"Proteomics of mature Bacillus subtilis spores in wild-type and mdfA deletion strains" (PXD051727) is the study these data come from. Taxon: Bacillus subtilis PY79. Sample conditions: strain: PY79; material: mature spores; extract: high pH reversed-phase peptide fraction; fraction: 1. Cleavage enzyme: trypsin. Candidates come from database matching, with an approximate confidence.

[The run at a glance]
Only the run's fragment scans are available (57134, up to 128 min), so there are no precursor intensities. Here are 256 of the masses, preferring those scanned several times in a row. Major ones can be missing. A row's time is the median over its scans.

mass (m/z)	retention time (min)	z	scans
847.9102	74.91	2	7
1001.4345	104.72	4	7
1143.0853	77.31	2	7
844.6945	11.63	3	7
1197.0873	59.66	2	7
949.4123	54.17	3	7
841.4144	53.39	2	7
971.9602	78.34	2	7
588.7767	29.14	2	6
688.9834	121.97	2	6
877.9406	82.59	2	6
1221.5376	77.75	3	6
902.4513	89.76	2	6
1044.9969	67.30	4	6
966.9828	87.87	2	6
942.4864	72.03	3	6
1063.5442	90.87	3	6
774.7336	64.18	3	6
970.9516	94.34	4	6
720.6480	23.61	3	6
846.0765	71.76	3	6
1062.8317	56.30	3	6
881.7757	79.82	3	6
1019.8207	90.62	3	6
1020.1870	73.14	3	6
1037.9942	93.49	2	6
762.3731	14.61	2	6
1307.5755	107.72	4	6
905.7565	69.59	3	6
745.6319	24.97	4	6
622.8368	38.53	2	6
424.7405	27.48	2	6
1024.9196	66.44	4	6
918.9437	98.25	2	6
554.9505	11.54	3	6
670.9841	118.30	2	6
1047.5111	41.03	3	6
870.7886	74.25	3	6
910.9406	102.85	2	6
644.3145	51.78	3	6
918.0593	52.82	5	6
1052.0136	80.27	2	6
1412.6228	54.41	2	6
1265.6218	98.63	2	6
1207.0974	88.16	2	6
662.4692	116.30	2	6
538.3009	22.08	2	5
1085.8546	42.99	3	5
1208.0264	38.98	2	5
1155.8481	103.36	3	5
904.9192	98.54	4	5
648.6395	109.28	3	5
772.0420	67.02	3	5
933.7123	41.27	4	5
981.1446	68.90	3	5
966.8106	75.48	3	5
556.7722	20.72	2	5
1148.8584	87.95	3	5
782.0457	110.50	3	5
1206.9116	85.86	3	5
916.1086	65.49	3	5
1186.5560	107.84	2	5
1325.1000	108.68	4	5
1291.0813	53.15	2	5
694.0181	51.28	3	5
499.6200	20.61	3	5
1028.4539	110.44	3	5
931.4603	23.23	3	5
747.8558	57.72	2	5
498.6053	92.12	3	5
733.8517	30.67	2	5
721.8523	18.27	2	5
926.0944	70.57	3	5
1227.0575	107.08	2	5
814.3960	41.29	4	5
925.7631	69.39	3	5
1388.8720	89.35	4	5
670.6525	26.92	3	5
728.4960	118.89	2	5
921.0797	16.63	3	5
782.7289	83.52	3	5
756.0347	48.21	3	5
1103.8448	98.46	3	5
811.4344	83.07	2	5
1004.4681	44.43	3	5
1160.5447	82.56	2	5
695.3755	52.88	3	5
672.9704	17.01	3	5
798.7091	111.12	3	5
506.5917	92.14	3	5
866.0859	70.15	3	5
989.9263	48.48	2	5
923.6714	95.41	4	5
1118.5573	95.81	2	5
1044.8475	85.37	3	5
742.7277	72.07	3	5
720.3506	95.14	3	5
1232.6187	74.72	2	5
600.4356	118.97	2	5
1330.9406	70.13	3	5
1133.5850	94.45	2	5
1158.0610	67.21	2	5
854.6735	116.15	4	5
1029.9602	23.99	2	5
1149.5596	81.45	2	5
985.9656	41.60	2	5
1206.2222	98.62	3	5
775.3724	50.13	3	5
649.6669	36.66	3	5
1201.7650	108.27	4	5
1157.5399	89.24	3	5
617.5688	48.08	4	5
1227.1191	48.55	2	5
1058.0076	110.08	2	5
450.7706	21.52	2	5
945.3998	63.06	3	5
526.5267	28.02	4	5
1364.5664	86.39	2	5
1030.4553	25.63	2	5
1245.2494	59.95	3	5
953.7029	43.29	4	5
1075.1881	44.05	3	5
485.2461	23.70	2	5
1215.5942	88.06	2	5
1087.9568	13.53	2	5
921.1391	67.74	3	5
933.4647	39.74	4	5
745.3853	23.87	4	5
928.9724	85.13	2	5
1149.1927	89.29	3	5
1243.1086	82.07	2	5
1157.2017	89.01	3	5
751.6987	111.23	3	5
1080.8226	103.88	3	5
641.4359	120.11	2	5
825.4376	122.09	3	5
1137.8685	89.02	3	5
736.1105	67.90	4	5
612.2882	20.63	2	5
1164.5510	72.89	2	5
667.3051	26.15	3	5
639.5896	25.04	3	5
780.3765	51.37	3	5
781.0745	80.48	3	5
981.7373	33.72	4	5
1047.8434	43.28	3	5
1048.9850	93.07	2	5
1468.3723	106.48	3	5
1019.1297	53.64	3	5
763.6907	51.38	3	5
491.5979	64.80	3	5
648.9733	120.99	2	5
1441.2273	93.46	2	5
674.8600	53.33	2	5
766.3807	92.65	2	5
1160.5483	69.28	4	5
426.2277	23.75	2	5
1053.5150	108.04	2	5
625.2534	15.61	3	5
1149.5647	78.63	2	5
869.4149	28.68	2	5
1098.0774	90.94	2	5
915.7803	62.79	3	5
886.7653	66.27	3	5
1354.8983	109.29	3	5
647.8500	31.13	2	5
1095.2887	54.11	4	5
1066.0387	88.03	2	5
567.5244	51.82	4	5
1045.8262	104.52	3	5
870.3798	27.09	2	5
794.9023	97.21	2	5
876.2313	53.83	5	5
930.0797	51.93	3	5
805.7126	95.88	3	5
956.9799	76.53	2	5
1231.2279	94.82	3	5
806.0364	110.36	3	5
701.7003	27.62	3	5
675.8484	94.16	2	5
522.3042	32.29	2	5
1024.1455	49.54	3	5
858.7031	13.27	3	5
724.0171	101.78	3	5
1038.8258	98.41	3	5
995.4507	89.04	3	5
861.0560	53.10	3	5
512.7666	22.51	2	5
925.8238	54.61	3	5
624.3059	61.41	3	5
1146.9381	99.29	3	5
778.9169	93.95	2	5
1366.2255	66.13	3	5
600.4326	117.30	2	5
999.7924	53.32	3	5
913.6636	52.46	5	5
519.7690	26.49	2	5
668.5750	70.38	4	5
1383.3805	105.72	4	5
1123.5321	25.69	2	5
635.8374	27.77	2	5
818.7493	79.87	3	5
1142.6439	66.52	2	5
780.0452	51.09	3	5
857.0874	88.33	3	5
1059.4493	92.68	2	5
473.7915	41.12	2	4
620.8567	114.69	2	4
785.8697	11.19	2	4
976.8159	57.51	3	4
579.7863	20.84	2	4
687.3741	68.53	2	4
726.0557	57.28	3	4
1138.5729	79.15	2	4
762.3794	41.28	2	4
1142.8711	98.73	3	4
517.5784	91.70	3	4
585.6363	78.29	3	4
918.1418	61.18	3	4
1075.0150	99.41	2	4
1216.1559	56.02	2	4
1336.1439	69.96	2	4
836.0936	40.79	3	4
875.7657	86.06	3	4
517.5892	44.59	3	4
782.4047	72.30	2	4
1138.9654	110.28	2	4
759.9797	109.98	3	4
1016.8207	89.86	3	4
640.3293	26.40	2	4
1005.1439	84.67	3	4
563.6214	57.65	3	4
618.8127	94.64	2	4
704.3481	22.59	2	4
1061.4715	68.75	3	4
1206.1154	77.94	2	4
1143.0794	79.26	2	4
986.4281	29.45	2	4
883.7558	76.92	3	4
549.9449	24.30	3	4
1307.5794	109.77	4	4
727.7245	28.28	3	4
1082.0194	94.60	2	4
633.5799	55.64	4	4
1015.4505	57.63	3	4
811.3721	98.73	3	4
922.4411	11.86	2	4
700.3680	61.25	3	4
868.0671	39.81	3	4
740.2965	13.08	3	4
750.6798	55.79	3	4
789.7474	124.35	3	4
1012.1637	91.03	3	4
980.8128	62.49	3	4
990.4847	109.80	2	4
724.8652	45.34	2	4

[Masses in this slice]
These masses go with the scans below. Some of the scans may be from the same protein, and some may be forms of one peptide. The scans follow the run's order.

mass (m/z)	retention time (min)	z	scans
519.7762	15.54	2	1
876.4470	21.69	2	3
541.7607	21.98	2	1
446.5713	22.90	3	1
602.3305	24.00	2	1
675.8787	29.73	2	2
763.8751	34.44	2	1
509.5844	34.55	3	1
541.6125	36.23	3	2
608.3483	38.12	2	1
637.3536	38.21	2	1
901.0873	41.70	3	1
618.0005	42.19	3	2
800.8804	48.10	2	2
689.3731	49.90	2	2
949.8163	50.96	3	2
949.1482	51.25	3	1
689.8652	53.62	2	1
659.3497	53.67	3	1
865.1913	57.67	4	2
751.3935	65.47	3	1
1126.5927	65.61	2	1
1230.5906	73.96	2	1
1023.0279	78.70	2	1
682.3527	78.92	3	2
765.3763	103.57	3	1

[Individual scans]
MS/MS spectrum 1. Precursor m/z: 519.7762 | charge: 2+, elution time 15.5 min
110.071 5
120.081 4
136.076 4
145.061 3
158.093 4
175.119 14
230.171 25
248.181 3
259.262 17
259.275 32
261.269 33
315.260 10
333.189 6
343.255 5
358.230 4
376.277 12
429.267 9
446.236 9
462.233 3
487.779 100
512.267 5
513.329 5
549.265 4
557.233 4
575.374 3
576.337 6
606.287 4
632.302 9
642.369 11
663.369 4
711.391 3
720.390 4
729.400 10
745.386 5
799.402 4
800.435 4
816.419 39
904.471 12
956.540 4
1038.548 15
Fragment annotation: y1-NH3 158.093, y1 175.119, tag ion 230.171, a1 315.260, y3 333.189, b1 343.255, y4 462.233, precursor-CH4SO²⁺ 487.779, b3-CH4SO 513.329, y5 549.265, y6-CH4SO 632.302, b4-CH4SO 642.369, b5-CH4SO 729.400, b6-CH4SO 800.435, precursor 1038.548
Candidate peptides:
1) (+229.16)-LM(+15.99)SESAR: strong, 90%
Source protein: Succinate dehydrogenase flavoprotein subunit (sdhA, P08065)

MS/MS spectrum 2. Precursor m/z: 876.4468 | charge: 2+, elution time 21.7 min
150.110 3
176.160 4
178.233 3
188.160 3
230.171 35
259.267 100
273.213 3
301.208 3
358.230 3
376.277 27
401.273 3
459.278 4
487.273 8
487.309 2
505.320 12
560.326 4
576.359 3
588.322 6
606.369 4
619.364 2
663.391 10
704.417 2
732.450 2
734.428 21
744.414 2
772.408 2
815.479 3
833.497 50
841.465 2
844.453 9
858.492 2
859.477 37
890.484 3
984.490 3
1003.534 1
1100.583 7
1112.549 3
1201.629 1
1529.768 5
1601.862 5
Fragment annotation: tag ion 230.171, a1 273.213, b1 301.208, b2 358.230, y1 376.277, a3 459.278, b3 487.273, y2-H2O 487.309, y2 505.320, a4 560.326, y3 576.359, b4 588.322, y4 704.417, a6 744.414, b6 772.408, precursor-CH4SO²⁺ 844.453, b8-CH4SO 984.490, y7-CH4SO 1003.534, y8-CH4SO 1100.583, b9-CH4SO 1112.549, y9-CH4SO 1201.629
Candidate peptides:
1) (+229.16)-AGETPSM(+15.99)EQAEK(+229.16): very strong, 99%
Source protein: Calcium-transporting ATPase (yloB, O34431)

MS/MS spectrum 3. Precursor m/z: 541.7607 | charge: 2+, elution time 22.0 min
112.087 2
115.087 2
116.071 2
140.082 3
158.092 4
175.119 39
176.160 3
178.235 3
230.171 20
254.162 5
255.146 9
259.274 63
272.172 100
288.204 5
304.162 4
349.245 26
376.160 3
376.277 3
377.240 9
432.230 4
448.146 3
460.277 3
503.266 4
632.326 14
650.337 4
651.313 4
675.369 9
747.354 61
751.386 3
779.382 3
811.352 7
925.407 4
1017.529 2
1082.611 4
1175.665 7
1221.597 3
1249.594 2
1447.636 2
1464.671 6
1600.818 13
Fragment annotation: immonium R-NH3 112.087, y1-NH3 158.092, y1 175.119, tag ion 230.171, y2-H2O 254.162, y2-NH3 255.146, y2 272.172, a1 349.245, b1 377.240, b2-CH4SO 460.277, b4-CH4SO 632.326, b5-CH4SO 747.354, b5 811.352
Candidate peptides:
1) (+229.16)-FM(+15.99)GDDPR: strong, 95%
Source protein: Succinate dehydrogenase flavoprotein subunit (sdhA, P08065)

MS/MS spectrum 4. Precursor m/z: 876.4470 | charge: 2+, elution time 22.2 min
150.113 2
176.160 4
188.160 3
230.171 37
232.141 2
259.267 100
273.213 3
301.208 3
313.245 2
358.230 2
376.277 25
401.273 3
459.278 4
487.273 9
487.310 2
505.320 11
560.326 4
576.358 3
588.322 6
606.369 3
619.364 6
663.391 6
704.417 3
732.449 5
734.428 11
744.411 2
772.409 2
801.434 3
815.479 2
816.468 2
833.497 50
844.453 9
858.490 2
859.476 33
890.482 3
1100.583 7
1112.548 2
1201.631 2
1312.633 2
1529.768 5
Same precursor as scan 2. Recurring here: that scan's b2, b3, b4, b6, y1, y2, y3 and y4.
Fragment annotation: tag ion 230.171, a1 273.213, b1 301.208, b2 358.230, y1 376.277, a3 459.278, b3 487.273, y2-H2O 487.310, y2 505.320, a4 560.326, y3 576.358, b4 588.322, y4 704.417, a6 744.411, b6 772.409, precursor-CH4SO²⁺ 844.453, y8-CH4SO 1100.583, b9-CH4SO 1112.548, y9-CH4SO 1201.631, b11-CH4SO 1312.633
Candidate peptides:
1) (+229.16)-AGETPSM(+15.99)EQAEK(+229.16): very strong, 99%
Source protein: Calcium-transporting ATPase (yloB, O34431)

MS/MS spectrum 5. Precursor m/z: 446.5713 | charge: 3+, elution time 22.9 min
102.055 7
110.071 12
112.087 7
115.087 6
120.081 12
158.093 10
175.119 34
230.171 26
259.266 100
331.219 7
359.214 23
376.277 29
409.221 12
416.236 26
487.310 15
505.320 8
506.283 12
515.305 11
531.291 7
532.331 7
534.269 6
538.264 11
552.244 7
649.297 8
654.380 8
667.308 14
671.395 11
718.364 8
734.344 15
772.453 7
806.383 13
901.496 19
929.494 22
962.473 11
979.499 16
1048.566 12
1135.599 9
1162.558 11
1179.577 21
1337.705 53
Fragment annotation: immonium E 102.055, immonium R-NH3 112.087, immonium F 120.081, y1-NH3 158.093, y1 175.119, tag ion 230.171, a1 331.219, b1 359.214, y3 409.221, b2 416.236, a3 487.310, b3 515.305, y4 538.264, y5-H2O 649.297, b4-NH3 654.380, y5 667.308, y6-NH3 806.383, a6 901.496, b6 929.494, y8-NH3 962.473, y8 979.499, precursor 1337.705
Candidate peptides:
1) (+229.16)-EGVREEFSR: very strong, 99%
Source protein: Transcriptional repressor NrdR (nrdR, Q45549)

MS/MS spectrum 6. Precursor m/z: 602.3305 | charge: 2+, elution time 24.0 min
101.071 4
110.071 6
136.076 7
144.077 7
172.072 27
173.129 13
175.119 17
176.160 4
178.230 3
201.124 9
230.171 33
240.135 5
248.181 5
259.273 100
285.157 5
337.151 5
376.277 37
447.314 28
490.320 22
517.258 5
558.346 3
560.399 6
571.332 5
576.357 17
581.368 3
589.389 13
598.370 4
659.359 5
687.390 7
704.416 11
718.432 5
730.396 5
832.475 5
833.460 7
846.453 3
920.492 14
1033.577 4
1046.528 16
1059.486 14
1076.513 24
Fragment annotation: immonium Q 101.071, y1 175.119, tag ion 230.171, b4 659.359, b5 730.396
Candidate peptides:
1) (+229.16)-ETAQALADR: weak, 60%
Source protein: Dimodular nonribosomal peptide synthase (dhbF, P45745), if the peptide is right

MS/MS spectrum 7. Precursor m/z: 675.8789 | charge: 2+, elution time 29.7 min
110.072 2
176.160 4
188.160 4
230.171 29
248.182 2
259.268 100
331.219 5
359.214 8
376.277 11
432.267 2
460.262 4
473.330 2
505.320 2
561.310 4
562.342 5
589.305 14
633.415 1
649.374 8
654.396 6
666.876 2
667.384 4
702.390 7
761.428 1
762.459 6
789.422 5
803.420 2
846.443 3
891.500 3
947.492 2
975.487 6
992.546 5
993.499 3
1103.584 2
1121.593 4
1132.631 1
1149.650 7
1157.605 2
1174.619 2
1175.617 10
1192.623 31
Fragment annotation: tag ion 230.171, a1 331.219, b1 359.214, y1 376.277, a2 432.267, b2 460.262, y2 505.320, a3 561.310, y3 562.342, b3 589.305, y4 649.374, precursor-H2O²⁺ 666.876, b4 702.390, a5 761.428, y5 762.459, b5 789.422, b6 846.443, y6 891.500, a7 947.492, b7 975.487, y7 992.546
Candidate peptides:
1) (+229.16)-ETELSGEK(+229.16): very strong, 99%
Source protein: UDP-N-acetylglucosamine--N-acetylmuramyl-(pentapeptide) pyrophosphoryl-undecaprenol N-acetylglucosamine transferase (murG, P37585)

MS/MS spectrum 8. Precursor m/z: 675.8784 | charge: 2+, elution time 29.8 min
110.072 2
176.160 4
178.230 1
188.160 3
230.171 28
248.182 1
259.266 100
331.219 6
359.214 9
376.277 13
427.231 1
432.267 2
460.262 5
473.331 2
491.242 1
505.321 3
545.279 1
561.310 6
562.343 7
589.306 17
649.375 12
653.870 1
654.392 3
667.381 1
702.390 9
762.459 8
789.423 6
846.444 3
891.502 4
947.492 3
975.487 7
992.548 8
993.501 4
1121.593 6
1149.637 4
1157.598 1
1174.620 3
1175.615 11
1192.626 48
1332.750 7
Same precursor as scan 7 and at about the same time. The peaks in common include that scan's b7, y1, y2, y3, y4, y5, y6 and y7.
Fragment annotation: tag ion 230.171, a1 331.219, b1 359.214, y1 376.277, a2 432.267, b2 460.262, y2 505.321, a3 561.310, y3 562.343, b3 589.306, y4 649.375, b4 702.390, y5 762.459, b5 789.423, b6 846.444, y6 891.502, a7 947.492, b7 975.487, y7 992.548
Candidate peptides:
1) (+229.16)-ETELSGEK(+229.16): very strong, 99%
Source protein: UDP-N-acetylglucosamine--N-acetylmuramyl-(pentapeptide) pyrophosphoryl-undecaprenol N-acetylglucosamine transferase (murG, P37585)

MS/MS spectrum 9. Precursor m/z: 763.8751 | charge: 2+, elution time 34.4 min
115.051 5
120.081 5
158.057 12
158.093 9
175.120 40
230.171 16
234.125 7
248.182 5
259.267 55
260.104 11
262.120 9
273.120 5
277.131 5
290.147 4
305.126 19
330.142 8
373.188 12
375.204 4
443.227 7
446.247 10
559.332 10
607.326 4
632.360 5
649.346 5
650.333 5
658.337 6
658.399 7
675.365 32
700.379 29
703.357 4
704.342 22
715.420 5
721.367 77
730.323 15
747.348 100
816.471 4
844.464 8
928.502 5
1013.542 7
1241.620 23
Fragment annotation: y1-NH3 158.093, y1 175.120, tag ion 230.171, y2-NH3 273.120, y2 290.147, b2 446.247, b3 559.332, b4 658.399, b5 715.420, a6 816.471, b6 844.464
Candidate peptides:
1) (+229.16)-SELVGEM(+15.99)VM(+15.99)DR: very strong, 99%
Source protein: Transcriptional repressor NrdR (nrdR, Q45549)

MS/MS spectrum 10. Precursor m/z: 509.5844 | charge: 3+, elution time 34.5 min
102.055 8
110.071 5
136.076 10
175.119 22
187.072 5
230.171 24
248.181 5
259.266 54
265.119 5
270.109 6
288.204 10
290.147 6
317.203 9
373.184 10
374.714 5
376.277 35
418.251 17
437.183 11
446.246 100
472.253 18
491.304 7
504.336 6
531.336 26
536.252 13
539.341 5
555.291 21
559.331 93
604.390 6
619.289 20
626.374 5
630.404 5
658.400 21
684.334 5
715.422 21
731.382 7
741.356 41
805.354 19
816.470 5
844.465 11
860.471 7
The same neutral mass as scan 9, at another charge and at about the same time. Shared peaks include that scan's b2, b3, b4, b5, b6, y1 and y2.
Fragment annotation: immonium E 102.055, y1 175.119, int. GE 187.072, tag ion 230.171, y2 290.147, b1 317.203, y3-CH4SO 373.184, a2 418.251, y3 437.183, b2 446.246, y4-CH4SO 472.253, a3 531.336, y4 536.252, b3 559.331, y5-CH4SO 619.289, a4 630.404, b4 658.400, b5 715.422, y7-CH4SO 805.354, a6 816.470, b6 844.465
Candidate peptides:
1) (+229.16)-SELVGEM(+15.99)VM(+15.99)DR: very strong, 99%
Source protein: Transcriptional repressor NrdR (nrdR, Q45549)

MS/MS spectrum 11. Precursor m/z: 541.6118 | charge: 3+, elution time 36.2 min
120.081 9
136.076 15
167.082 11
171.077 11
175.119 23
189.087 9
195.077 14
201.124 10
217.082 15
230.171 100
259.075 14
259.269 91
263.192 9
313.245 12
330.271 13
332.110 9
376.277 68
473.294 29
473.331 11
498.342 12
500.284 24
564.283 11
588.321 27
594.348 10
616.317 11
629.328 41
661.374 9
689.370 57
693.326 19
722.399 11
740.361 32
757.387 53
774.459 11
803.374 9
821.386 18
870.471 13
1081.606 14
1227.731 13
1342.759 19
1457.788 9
Fragment annotation: y1 175.119, a2 189.087, b2 217.082, tag ion 230.171, b3 332.110, y4-CH4SO 500.284, y4 564.283, y5-CH4SO 629.328, a4 661.374, b4 689.370, y5 693.326, y6-CH4SO 757.387, y6-H2O 803.374, y6 821.386, y7-CH4SO 870.471, y8-CH4SO 1227.731, y9-CH4SO 1342.759, y10-CH4SO 1457.788
Candidate peptides:
1) TDDK(+229.16)IQELM(+15.99)ER: very strong, 99%
Source protein: Succinate dehydrogenase flavoprotein subunit (sdhA, P08065)

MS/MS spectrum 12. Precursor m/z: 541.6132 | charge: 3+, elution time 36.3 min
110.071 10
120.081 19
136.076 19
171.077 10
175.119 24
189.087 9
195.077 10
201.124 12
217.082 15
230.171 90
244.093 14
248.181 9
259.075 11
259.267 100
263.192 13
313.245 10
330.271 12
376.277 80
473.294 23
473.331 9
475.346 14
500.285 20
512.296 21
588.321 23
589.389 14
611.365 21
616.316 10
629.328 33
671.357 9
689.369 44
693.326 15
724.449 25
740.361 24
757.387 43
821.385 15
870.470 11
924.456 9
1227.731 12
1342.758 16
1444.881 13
Same precursor as scan 11 and at about the same time. Shared peaks include scan 11's b2, b4, y1, y5 and y6.
Fragment annotation: y1 175.119, a2 189.087, b2 217.082, tag ion 230.171, y4-CH4SO 500.285, y5-CH4SO 629.328, b4-H2O 671.357, b4 689.369, y5 693.326, y6-CH4SO 757.387, y6 821.385, y7-CH4SO 870.470, y8-CH4SO 1227.731, y9-CH4SO 1342.758
Candidate peptides:
1) TDDK(+229.16)IQELM(+15.99)ER: strong, 85%
Source protein: Succinate dehydrogenase flavoprotein subunit (sdhA, P08065)

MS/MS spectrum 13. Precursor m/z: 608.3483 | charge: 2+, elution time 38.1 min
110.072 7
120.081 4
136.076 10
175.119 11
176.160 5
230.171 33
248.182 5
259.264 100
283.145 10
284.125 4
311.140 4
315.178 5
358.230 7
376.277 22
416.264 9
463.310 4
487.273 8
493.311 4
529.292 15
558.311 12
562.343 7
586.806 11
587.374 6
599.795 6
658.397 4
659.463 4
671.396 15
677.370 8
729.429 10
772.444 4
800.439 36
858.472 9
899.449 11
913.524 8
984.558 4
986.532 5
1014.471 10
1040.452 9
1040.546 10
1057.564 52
Fragment annotation: y1 175.119, tag ion 230.171, b1 358.230, y4 416.264, b2 487.273, b3 558.311, y6 658.397, b4 671.396, y7 729.429, a5 772.444, b5 800.439, y8 858.472, b6 913.524, b7 984.558
Candidate peptides:
1) (+229.16)-QEALEIAGR: very strong, 99%
Source protein: Translation initiation factor IF-3 (infC, P55872)

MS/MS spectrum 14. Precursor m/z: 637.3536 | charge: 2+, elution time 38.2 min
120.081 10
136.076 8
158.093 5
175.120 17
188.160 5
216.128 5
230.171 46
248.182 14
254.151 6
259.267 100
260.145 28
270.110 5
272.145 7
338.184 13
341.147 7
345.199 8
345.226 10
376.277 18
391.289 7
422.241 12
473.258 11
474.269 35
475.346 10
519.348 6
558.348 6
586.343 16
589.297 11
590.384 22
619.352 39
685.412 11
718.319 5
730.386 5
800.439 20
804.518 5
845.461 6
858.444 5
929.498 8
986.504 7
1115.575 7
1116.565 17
Fragment annotation: y1-NH3 158.093, y1 175.120, tag ion 230.171, b1 345.199, y3 345.226, b2 473.258, y4 474.269, a3 558.348, b3 586.343, y5 589.297, b4 685.412, b5 800.439, b7 986.504
Candidate peptides:
1) (+229.16)-DQLVN(+0.98)EGIR: very strong, 99%
Source protein: Translation initiation factor IF-3 (infC, P55872)

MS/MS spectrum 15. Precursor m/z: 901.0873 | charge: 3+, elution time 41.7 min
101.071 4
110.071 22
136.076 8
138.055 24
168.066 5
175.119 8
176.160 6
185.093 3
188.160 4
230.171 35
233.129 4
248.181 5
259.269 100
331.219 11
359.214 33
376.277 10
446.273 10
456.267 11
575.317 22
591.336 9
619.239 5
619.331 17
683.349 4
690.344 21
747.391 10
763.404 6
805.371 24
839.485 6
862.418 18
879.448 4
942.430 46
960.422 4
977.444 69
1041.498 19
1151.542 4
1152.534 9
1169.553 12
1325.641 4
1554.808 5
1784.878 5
Fragment annotation: immonium Q 101.071, immonium H 110.071, immonium Y 136.076, y1 175.119, int. PS 185.093, tag ion 230.171, a1 331.219, b1 359.214, y4 446.273, b2 456.267, y5 575.317, a3 591.336, int. PYQDD 619.239, b3 619.331, y6 690.344, b4 747.391, y7 805.371, b5 862.418, y8 942.430, b6-NH3 960.422, b6 977.444, y9 1041.498, y10-H2O 1151.542, y10-NH3 1152.534, y10 1169.553, y12 1325.641
Candidate peptides:
1) (+229.16)-EPYQDDPSTNGVQVHDDETLGR: very strong, 99%
Source protein: Putative amidohydrolase YtcJ (ytcJ, O34355)

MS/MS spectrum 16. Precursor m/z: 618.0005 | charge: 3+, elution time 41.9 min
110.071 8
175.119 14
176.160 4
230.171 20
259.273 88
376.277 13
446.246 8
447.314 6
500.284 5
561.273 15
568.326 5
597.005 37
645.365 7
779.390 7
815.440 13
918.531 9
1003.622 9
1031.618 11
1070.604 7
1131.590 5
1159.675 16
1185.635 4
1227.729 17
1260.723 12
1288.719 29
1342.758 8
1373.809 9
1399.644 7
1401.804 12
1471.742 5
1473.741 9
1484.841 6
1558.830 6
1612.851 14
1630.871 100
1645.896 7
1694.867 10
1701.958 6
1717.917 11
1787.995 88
Compared with scan 12, the neutral mass is about 229.16 Da heavier. The peaks in common include that scan's y1. Moved by the same mass: that scan's b2 to 446.246, b4 to 918.531.
Fragment annotation: y1 175.119, tag ion 230.171, b2 446.246, y4-CH4SO 500.284, b3 561.273, b4 918.531, a5 1003.622, b5 1031.618, b6 1159.675, y8-CH4SO 1227.729, a7 1260.723, b7 1288.719, y9-CH4SO 1342.758, a8 1373.809, b8 1401.804, b9-CH4SO 1484.841
Candidate peptides:
1) (+229.16)-TDDK(+229.16)IQELM(+15.99)ER: very strong, 99%
Source protein: Succinate dehydrogenase flavoprotein subunit (sdhA, P08065)

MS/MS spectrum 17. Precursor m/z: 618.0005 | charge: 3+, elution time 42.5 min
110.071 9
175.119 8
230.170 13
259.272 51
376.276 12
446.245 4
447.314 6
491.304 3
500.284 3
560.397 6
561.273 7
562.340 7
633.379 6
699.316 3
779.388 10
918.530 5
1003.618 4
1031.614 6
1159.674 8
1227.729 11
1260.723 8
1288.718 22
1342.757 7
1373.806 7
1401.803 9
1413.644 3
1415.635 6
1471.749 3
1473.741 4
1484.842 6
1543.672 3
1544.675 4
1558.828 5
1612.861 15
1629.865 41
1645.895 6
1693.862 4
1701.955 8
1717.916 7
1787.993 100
Same precursor as scan 16. Shared peaks include that scan's b2, b3, b4, b5, b6, b7, b8 and y1.
Fragment annotation: y1 175.119, tag ion 230.170, b2 446.245, y4-CH4SO 500.284, b3 561.273, b4 918.530, a5 1003.618, b5 1031.614, b6 1159.674, y8-CH4SO 1227.729, a7 1260.723, b7 1288.718, y9-CH4SO 1342.757, a8 1373.806, b8 1401.803, b9-CH4SO 1484.842
Candidate peptides:
1) (+229.16)-TDDK(+229.16)IQELM(+15.99)ER: very strong, 99%
Source protein: Succinate dehydrogenase flavoprotein subunit (sdhA, P08065)

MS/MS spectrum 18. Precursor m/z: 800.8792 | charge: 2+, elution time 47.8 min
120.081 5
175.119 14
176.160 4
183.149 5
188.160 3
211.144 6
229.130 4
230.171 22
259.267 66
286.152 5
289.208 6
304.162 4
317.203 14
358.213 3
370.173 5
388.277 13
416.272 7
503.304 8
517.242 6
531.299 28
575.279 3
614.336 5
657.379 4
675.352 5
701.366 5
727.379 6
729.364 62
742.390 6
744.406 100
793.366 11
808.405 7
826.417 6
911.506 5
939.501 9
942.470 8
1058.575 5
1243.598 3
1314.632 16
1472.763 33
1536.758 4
Fragment annotation: immonium F 120.081, y1 175.119, tag ion 230.171, y2-H2O 286.152, a1 289.208, y2 304.162, b1 317.203, int. PIF 358.213, a2 388.277, b2 416.272, a3 503.304, b3 531.299, b4-CH4SO 614.336, b5-CH4SO 729.364, y6-CH4SO 744.406, b5 793.366, y6 808.405, b6-CH4SO 826.417, b7-CH4SO 939.501
Candidate peptides:
1) (+229.16)-SVDM(+15.99)DPIFM(+15.99)ER: very strong, 99%
Source protein: Glutamate-1-semialdehyde 2,1-aminomutase (hemL, P30949)

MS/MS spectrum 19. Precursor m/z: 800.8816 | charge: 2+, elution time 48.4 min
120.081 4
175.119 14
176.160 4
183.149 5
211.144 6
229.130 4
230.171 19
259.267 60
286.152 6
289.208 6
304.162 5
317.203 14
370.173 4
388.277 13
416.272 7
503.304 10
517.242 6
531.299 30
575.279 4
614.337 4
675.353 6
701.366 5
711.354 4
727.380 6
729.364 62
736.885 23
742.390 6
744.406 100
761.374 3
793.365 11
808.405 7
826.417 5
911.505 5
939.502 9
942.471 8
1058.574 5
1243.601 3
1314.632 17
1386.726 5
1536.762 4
Same precursor as scan 18. The peaks in common include that scan's b1, b2, b3, b5, y1, y2 and y6.
Fragment annotation: immonium F 120.081, y1 175.119, tag ion 230.171, y2-H2O 286.152, a1 289.208, y2 304.162, b1 317.203, a2 388.277, b2 416.272, a3 503.304, b3 531.299, b4-CH4SO 614.337, y5 711.354, b5-CH4SO 729.364, y6-CH4SO 744.406, b5 793.365, y6 808.405, b6-CH4SO 826.417, b7-CH4SO 939.502
Candidate peptides:
1) (+229.16)-SVDM(+15.99)DPIFM(+15.99)ER: very strong, 99%
Source protein: Glutamate-1-semialdehyde 2,1-aminomutase (hemL, P30949)

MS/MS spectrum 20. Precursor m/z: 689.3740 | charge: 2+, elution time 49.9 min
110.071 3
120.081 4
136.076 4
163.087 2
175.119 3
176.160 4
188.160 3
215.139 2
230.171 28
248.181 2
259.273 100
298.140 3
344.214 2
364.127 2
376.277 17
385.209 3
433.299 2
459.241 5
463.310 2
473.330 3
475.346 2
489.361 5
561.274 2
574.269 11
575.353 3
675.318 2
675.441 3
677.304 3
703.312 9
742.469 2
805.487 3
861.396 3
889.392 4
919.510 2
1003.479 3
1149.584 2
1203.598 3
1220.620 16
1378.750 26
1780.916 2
Fragment annotation: tag ion 230.171, b1 344.214, y1 376.277, b2 459.241, y2 489.361, b3 574.269, a4 675.318, y3 675.441, b4 703.312, a5 861.396, b5 889.392, y5 919.510
Candidate peptides:
1) (+229.16)-NDDEWLK(+229.16): very strong, 99%
Source protein: Succinate dehydrogenase flavoprotein subunit (sdhA, P08065)

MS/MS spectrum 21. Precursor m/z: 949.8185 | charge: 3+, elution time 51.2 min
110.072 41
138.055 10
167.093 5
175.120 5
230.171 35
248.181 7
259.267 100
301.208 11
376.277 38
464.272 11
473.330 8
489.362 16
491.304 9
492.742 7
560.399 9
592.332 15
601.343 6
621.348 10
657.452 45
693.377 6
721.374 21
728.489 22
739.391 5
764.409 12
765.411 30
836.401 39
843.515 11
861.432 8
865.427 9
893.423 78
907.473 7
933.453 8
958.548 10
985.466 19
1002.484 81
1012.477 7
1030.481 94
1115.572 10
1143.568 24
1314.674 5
Fragment annotation: immonium H 110.072, tag ion 230.171, b1 301.208, y1 376.277, b2 464.272, y2 489.362, y3 560.399, b3 592.332, y4 657.452, a4 693.377, b4 721.374, y5 728.489, b5 836.401, y6 843.515, a6 865.427, b6 893.423, a7 1002.484, b7-H2O 1012.477, b7 1030.481, a8 1115.572, b8 1143.568
Candidate peptides:
1) (+229.16)-AYQEN(+0.98)GHIVAM(+15.99)TGDGVNDAPAIK(+229.16) with an M+1 precursor: moderate, 80%
2) (+229.16)-AYQEN(+0.98)GHIVAM(+15.99)TGDGVN(+0.98)DAPAIK(+229.16): very weak, 10%
Source protein: Calcium-transporting ATPase (yloB, O34431)

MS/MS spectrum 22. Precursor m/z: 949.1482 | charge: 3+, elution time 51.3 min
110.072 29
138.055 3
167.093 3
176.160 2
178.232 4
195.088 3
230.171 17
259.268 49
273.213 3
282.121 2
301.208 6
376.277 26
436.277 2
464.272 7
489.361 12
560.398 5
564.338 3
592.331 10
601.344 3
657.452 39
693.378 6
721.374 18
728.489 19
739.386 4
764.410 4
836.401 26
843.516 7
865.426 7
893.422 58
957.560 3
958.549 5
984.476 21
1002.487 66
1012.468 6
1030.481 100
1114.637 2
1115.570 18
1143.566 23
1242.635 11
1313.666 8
Fragment annotation: immonium H 110.072, tag ion 230.171, a1 273.213, b1 301.208, y1 376.277, a2 436.277, b2 464.272, y2 489.361, y3 560.398, a3 564.338, b3 592.331, y4 657.452, a4 693.378, b4 721.374, y5 728.489, y6 843.516, y7 957.560, b7-NH3 1012.468
Candidate peptides:
1) (+229.16)-AYQENGHIVAM(+15.99)TGDGVNDAPAIK(+229.16): strong, 90%
Source protein: Calcium-transporting ATPase (yloB, O34431)

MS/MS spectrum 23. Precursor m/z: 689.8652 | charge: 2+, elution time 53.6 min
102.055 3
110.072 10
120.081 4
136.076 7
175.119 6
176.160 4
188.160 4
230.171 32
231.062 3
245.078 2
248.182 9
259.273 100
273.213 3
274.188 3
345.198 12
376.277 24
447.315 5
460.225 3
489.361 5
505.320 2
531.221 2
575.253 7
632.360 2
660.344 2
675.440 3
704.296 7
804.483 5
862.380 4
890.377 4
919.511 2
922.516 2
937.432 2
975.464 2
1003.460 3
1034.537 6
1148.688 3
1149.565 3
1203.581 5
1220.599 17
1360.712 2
Against scan 20, the neutral mass is about 0.98 Da heavier. Shared peaks include that scan's y1, y2, y3 and y5. Shifted by that mass: scan 20's b1 to 345.198, b2 to 460.225, b3 to 575.253, b4 to 704.296, b5 to 890.377.
Fragment annotation: immonium E 102.055, tag ion 230.171, b1 345.198, y1 376.277, b2 460.225, y2 489.361, b3 575.253, y3 675.440, b4 704.296, y4 804.483, a5 862.380, b5 890.377, y5 919.511, a6 975.464, b6 1003.460, y6 1034.537
Candidate peptides:
1) (+229.16)-N(+0.98)DDEWLK(+229.16): very strong, 99%
Source protein: Succinate dehydrogenase flavoprotein subunit (sdhA, P08065)

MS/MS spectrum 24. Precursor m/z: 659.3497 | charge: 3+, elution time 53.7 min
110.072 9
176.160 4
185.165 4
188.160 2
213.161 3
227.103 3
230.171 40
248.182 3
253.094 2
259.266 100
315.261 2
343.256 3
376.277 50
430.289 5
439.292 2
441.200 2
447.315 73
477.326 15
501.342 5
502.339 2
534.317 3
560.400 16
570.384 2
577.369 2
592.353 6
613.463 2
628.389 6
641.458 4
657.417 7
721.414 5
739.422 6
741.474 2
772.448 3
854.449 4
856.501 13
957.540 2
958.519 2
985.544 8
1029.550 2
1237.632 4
Fragment annotation: immonium H 110.072, tag ion 230.171, a1 315.261, b1 343.256, y1 376.277, b2 430.289, y2 477.326, y3 592.353, b4 628.389, y4-H2O 721.414, y4 739.422, b5 741.474, y5 854.449, b6 856.501, b7 985.544, b9 1237.632
Candidate peptides:
1) (+229.16)-LSPTIDEHDFN(+0.98)TK(+229.16): very strong, 99%
Source protein: Translation initiation factor IF-3 (infC, P55872)

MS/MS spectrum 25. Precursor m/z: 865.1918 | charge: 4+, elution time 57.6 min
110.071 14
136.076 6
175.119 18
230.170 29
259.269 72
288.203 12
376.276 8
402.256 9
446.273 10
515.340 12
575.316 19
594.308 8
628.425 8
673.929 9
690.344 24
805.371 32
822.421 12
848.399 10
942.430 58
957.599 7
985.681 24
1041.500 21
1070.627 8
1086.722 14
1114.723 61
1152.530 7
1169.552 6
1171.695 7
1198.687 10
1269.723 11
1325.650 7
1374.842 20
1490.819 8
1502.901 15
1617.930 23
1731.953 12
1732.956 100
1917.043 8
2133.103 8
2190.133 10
Against scan 15, the neutral mass is about 756.50 Da heavier. Recurring here: that scan's y4, y5, y6, y7, y8, y9, y10 and y12.
Fragment annotation: immonium H 110.071, immonium Y 136.076, y1 175.119, tag ion 230.170, b2 402.256, y4 446.273, b3 515.340, y5 575.316, b4 628.425, y6 690.344, y7 805.371, y8 942.430, b5 985.681, y9 1041.500, b6 1114.723, y10-NH3 1152.530, y10 1169.552, y12 1325.650, b8 1374.842, b9 1502.901, b10 1617.930, b11 1732.956, b13 1917.043, b15 2133.103, b16 2190.133
Candidate peptides:
1) (+229.16)-TALLK(+229.16)EPYQDDPSTN(+0.98)GVQVHDDETLGR: strong, 90%
Source protein: Putative amidohydrolase YtcJ (ytcJ, O34355)

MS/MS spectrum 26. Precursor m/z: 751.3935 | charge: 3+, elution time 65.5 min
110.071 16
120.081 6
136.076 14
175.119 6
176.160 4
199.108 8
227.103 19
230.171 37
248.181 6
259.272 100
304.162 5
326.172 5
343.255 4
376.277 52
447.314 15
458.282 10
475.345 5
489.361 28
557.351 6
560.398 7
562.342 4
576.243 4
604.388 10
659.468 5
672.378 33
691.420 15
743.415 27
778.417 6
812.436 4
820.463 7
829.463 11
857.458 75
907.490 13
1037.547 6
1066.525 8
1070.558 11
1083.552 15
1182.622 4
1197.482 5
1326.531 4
Fragment annotation: immonium Y 136.076, int. PE-CO 199.108, int. PE 227.103, tag ion 230.171, int. PEV 326.172, b1 343.255, y1 376.277, b2 458.282, y2 489.361, b3 557.351, y3 604.388, b4 672.378, y4 691.420, b5 743.415, y5 820.463, a6 829.463, b6 857.458, y6 907.490, b8-NH3 1066.525, y7 1070.558, b8 1083.552, b9 1182.622
Candidate peptides:
1) (+229.16)-IDVDANPEVYSESDIK(+229.16): very strong, 99%
Source protein: Dimodular nonribosomal peptide synthase (dhbF, P45745)

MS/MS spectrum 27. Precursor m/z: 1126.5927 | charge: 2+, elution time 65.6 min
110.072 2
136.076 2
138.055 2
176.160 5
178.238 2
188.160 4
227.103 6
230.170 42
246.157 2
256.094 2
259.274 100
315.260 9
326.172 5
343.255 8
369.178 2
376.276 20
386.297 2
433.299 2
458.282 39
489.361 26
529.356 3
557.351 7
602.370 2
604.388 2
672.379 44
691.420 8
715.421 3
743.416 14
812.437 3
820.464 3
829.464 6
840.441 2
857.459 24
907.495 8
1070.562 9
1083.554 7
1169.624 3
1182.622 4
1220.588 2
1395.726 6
Same neutral mass as scan 26, at another charge and at about the same time. Shared peaks include that scan's b9, y1, y2, y3, y4, y5, y6 and y7.
Fragment annotation: immonium Y 136.076, int. PE 227.103, tag ion 230.170, a1 315.260, int. PEV 326.172, b1 343.255, y1 376.276, b2 458.282, y2 489.361, a3 529.356, b3 557.351, y3 604.388, b4 672.379, y4 691.420, a5 715.421, b5 743.416, y5 820.464, a6 829.464, b6 857.459, y6 907.495, y7 1070.562, b8 1083.554, y8 1169.624, b9 1182.622, y10 1395.726
Candidate peptides:
1) (+229.16)-IDVDANPEVYSESDIK(+229.16): very strong, 99%
Source protein: Dimodular nonribosomal peptide synthase (dhbF, P45745)

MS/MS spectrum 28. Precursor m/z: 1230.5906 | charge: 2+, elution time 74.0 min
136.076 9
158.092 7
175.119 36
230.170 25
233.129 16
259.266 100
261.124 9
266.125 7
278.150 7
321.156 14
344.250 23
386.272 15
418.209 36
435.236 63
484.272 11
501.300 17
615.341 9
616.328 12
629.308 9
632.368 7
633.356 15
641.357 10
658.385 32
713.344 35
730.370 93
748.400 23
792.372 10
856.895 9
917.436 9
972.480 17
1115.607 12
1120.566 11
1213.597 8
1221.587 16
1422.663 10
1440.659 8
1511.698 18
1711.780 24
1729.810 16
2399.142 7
Fragment annotation: -
Candidate peptides: none found

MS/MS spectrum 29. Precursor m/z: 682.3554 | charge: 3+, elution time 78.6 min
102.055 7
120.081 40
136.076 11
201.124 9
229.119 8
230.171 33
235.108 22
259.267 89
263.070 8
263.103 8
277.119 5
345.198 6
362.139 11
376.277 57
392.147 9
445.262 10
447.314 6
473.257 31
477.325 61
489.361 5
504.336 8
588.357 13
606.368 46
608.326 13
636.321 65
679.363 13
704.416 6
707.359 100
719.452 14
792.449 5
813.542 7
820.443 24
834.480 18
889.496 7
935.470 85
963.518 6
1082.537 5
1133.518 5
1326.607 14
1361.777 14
Fragment annotation: immonium E 102.055, immonium F 120.081, immonium Y 136.076, int. ID-CO 201.124, int. ID 229.119, tag ion 230.171, int. AY 235.108, int. DF 263.103, int. FE 277.119, b1 345.198, y1 376.277, int. DFE 392.147, a3 445.262, b3 473.257, y2 477.325, y3-H2O 588.357, y3 606.368, a4 608.326, b4 636.321, a5 679.363, b5 707.359, y4 719.452, a6 792.449, b6 820.443, y5 834.480, b7 935.470, y6 963.518, b8 1082.537, b10 1326.607
Candidate peptides:
1) (+229.16)-DGAYAIDFEDLETK(+229.16): very strong, 99%
Source protein: Cystathionine beta-lyase PatB (patB, Q08432)

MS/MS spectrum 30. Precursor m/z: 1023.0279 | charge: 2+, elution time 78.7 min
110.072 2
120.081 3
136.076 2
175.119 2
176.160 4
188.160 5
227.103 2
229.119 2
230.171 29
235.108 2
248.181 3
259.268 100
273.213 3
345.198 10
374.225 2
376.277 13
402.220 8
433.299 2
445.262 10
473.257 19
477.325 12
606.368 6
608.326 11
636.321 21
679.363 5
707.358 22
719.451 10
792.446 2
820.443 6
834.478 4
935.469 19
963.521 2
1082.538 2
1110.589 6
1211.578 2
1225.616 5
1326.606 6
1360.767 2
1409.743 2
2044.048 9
Same neutral mass as scan 29, in a different charge state and at about the same time. The peaks in common include that scan's b8, b10, y1, y2, y3, y4, y5 and y6.
Fragment annotation: immonium F 120.081, immonium Y 136.076, int. ID 229.119, tag ion 230.171, int. AY 235.108, b1 345.198, a2 374.225, y1 376.277, b2 402.220, a3 445.262, b3 473.257, y2 477.325, y3 606.368, a4 608.326, b4 636.321, a5 679.363, b5 707.358, y4 719.451, a6 792.446, b6 820.443, y5 834.478, b7 935.469, y6 963.521, b8 1082.538, y7 1110.589, b9 1211.578, y8 1225.616, b10 1326.606, y10 1409.743
Candidate peptides:
1) (+229.16)-DGAYAIDFEDLETK(+229.16): very strong, 99%
Source protein: Cystathionine beta-lyase PatB (patB, Q08432)

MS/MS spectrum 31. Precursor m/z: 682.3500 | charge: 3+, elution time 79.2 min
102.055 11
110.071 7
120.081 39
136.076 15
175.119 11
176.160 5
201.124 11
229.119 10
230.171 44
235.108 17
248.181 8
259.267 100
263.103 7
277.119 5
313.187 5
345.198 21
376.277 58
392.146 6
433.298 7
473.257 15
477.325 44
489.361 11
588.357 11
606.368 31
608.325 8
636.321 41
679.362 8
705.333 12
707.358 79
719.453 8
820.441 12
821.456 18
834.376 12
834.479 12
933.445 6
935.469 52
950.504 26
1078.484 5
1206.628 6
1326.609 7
Same neutral mass as scan 30, at another charge. Recurring here: scan 30's b6, b7, b10, y1, y2, y3, y4 and y5.
Fragment annotation: immonium E 102.055, immonium F 120.081, immonium Y 136.076, int. ID-CO 201.124, int. ID 229.119, tag ion 230.171, int. AY 235.108, int. DF 263.103, int. FE 277.119, b1 345.198, y1 376.277, int. DFE 392.146, b3 473.257, y2 477.325, y3-H2O 588.357, y3 606.368, a4 608.325, b4 636.321, a5 679.362, b5 707.358, y4 719.453, b6 820.441, y5 834.479, b7 935.469, b10 1326.609
Candidate peptides:
1) (+229.16)-DGAYAIDFEDLETK(+229.16): strong, 90%
Source protein: Cystathionine beta-lyase PatB (patB, Q08432)

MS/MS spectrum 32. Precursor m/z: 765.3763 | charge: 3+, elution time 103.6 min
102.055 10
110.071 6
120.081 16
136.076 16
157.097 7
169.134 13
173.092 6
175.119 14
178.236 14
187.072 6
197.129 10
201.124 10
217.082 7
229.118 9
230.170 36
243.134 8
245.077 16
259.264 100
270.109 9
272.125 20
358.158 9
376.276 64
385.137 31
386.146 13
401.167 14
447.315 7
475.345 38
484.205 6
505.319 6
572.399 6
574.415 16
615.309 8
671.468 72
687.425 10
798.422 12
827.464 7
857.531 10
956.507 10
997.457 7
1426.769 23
Fragment annotation: -
Candidate peptides: unidentified

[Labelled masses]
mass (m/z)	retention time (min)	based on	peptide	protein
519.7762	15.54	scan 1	(+229.16)-LM(+15.99)SESAR	sdhA
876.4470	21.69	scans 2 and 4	(+229.16)-AGETPSM(+15.99)EQAEK(+229.16)	yloB
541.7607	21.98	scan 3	(+229.16)-FM(+15.99)GDDPR	sdhA
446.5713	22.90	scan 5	(+229.16)-EGVREEFSR	nrdR
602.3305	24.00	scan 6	(+229.16)-ETAQALADR (uncertain)	dhbF, if the peptide is right
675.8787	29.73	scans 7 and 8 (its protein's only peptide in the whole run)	(+229.16)-ETELSGEK(+229.16)	murG (rests on one peptide)
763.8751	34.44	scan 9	(+229.16)-SELVGEM(+15.99)VM(+15.99)DR	nrdR
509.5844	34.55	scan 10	(+229.16)-SELVGEM(+15.99)VM(+15.99)DR	nrdR
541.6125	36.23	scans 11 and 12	TDDK(+229.16)IQELM(+15.99)ER	sdhA
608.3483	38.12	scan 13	(+229.16)-QEALEIAGR	infC
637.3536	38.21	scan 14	(+229.16)-DQLVN(+0.98)EGIR	infC
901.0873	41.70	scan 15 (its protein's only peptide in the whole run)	(+229.16)-EPYQDDPSTNGVQVHDDETLGR	ytcJ (rests on one peptide)
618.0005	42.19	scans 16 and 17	(+229.16)-TDDK(+229.16)IQELM(+15.99)ER	sdhA
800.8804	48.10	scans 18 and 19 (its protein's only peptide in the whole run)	(+229.16)-SVDM(+15.99)DPIFM(+15.99)ER	hemL (rests on one peptide)
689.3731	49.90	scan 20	(+229.16)-NDDEWLK(+229.16)	sdhA
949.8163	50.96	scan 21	(+229.16)-AYQEN(+0.98)GHIVAM(+15.99)TGDGVNDAPAIK(+229.16) with an M+1 precursor (uncertain)	yloB
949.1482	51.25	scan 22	(+229.16)-AYQENGHIVAM(+15.99)TGDGVNDAPAIK(+229.16)	yloB
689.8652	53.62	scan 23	(+229.16)-N(+0.98)DDEWLK(+229.16)	sdhA
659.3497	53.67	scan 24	(+229.16)-LSPTIDEHDFN(+0.98)TK(+229.16)	infC
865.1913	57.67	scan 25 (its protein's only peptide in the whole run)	(+229.16)-TALLK(+229.16)EPYQDDPSTN(+0.98)GVQVHDDETLGR	ytcJ (rests on one peptide)
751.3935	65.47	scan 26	(+229.16)-IDVDANPEVYSESDIK(+229.16)	dhbF
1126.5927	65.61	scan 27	(+229.16)-IDVDANPEVYSESDIK(+229.16)	dhbF
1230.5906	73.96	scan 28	unassigned	-
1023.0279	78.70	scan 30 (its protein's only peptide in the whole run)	(+229.16)-DGAYAIDFEDLETK(+229.16)	patB (rests on one peptide)
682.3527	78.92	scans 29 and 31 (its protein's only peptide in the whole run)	(+229.16)-DGAYAIDFEDLETK(+229.16)	patB (rests on one peptide)
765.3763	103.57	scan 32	unassigned	-

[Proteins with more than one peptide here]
- Scans 1, 3, 11, 12, 16, 17, 20 and 23: 4 peptides of Succinate dehydrogenase flavoprotein subunit (sdhA, P08065). These scans cover residues 248-254, 335-341, 475-485 and 541-547 of its 586 residues.
- Scans 2, 4, 21 and 22: 2 peptides of Calcium-transporting ATPase (yloB, O34431). These scans cover residues 512-523 and 620-642 of its 890 residues.
- Scans 5, 9 and 10: 2 peptides of Transcriptional repressor NrdR (nrdR, Q45549). These scans cover residues 55-63 and 105-115 of its 152 residues.
- Scans 13, 14 and 24: 3 peptides of Translation initiation factor IF-3 (infC, P55872). These scans cover residues 5-13, 33-41 and 91-103 of its 173 residues.
- Scans 15 and 25: 2 peptides of Putative amidohydrolase YtcJ (ytcJ, O34355). These scans cover residues 293-319 of its 529 residues.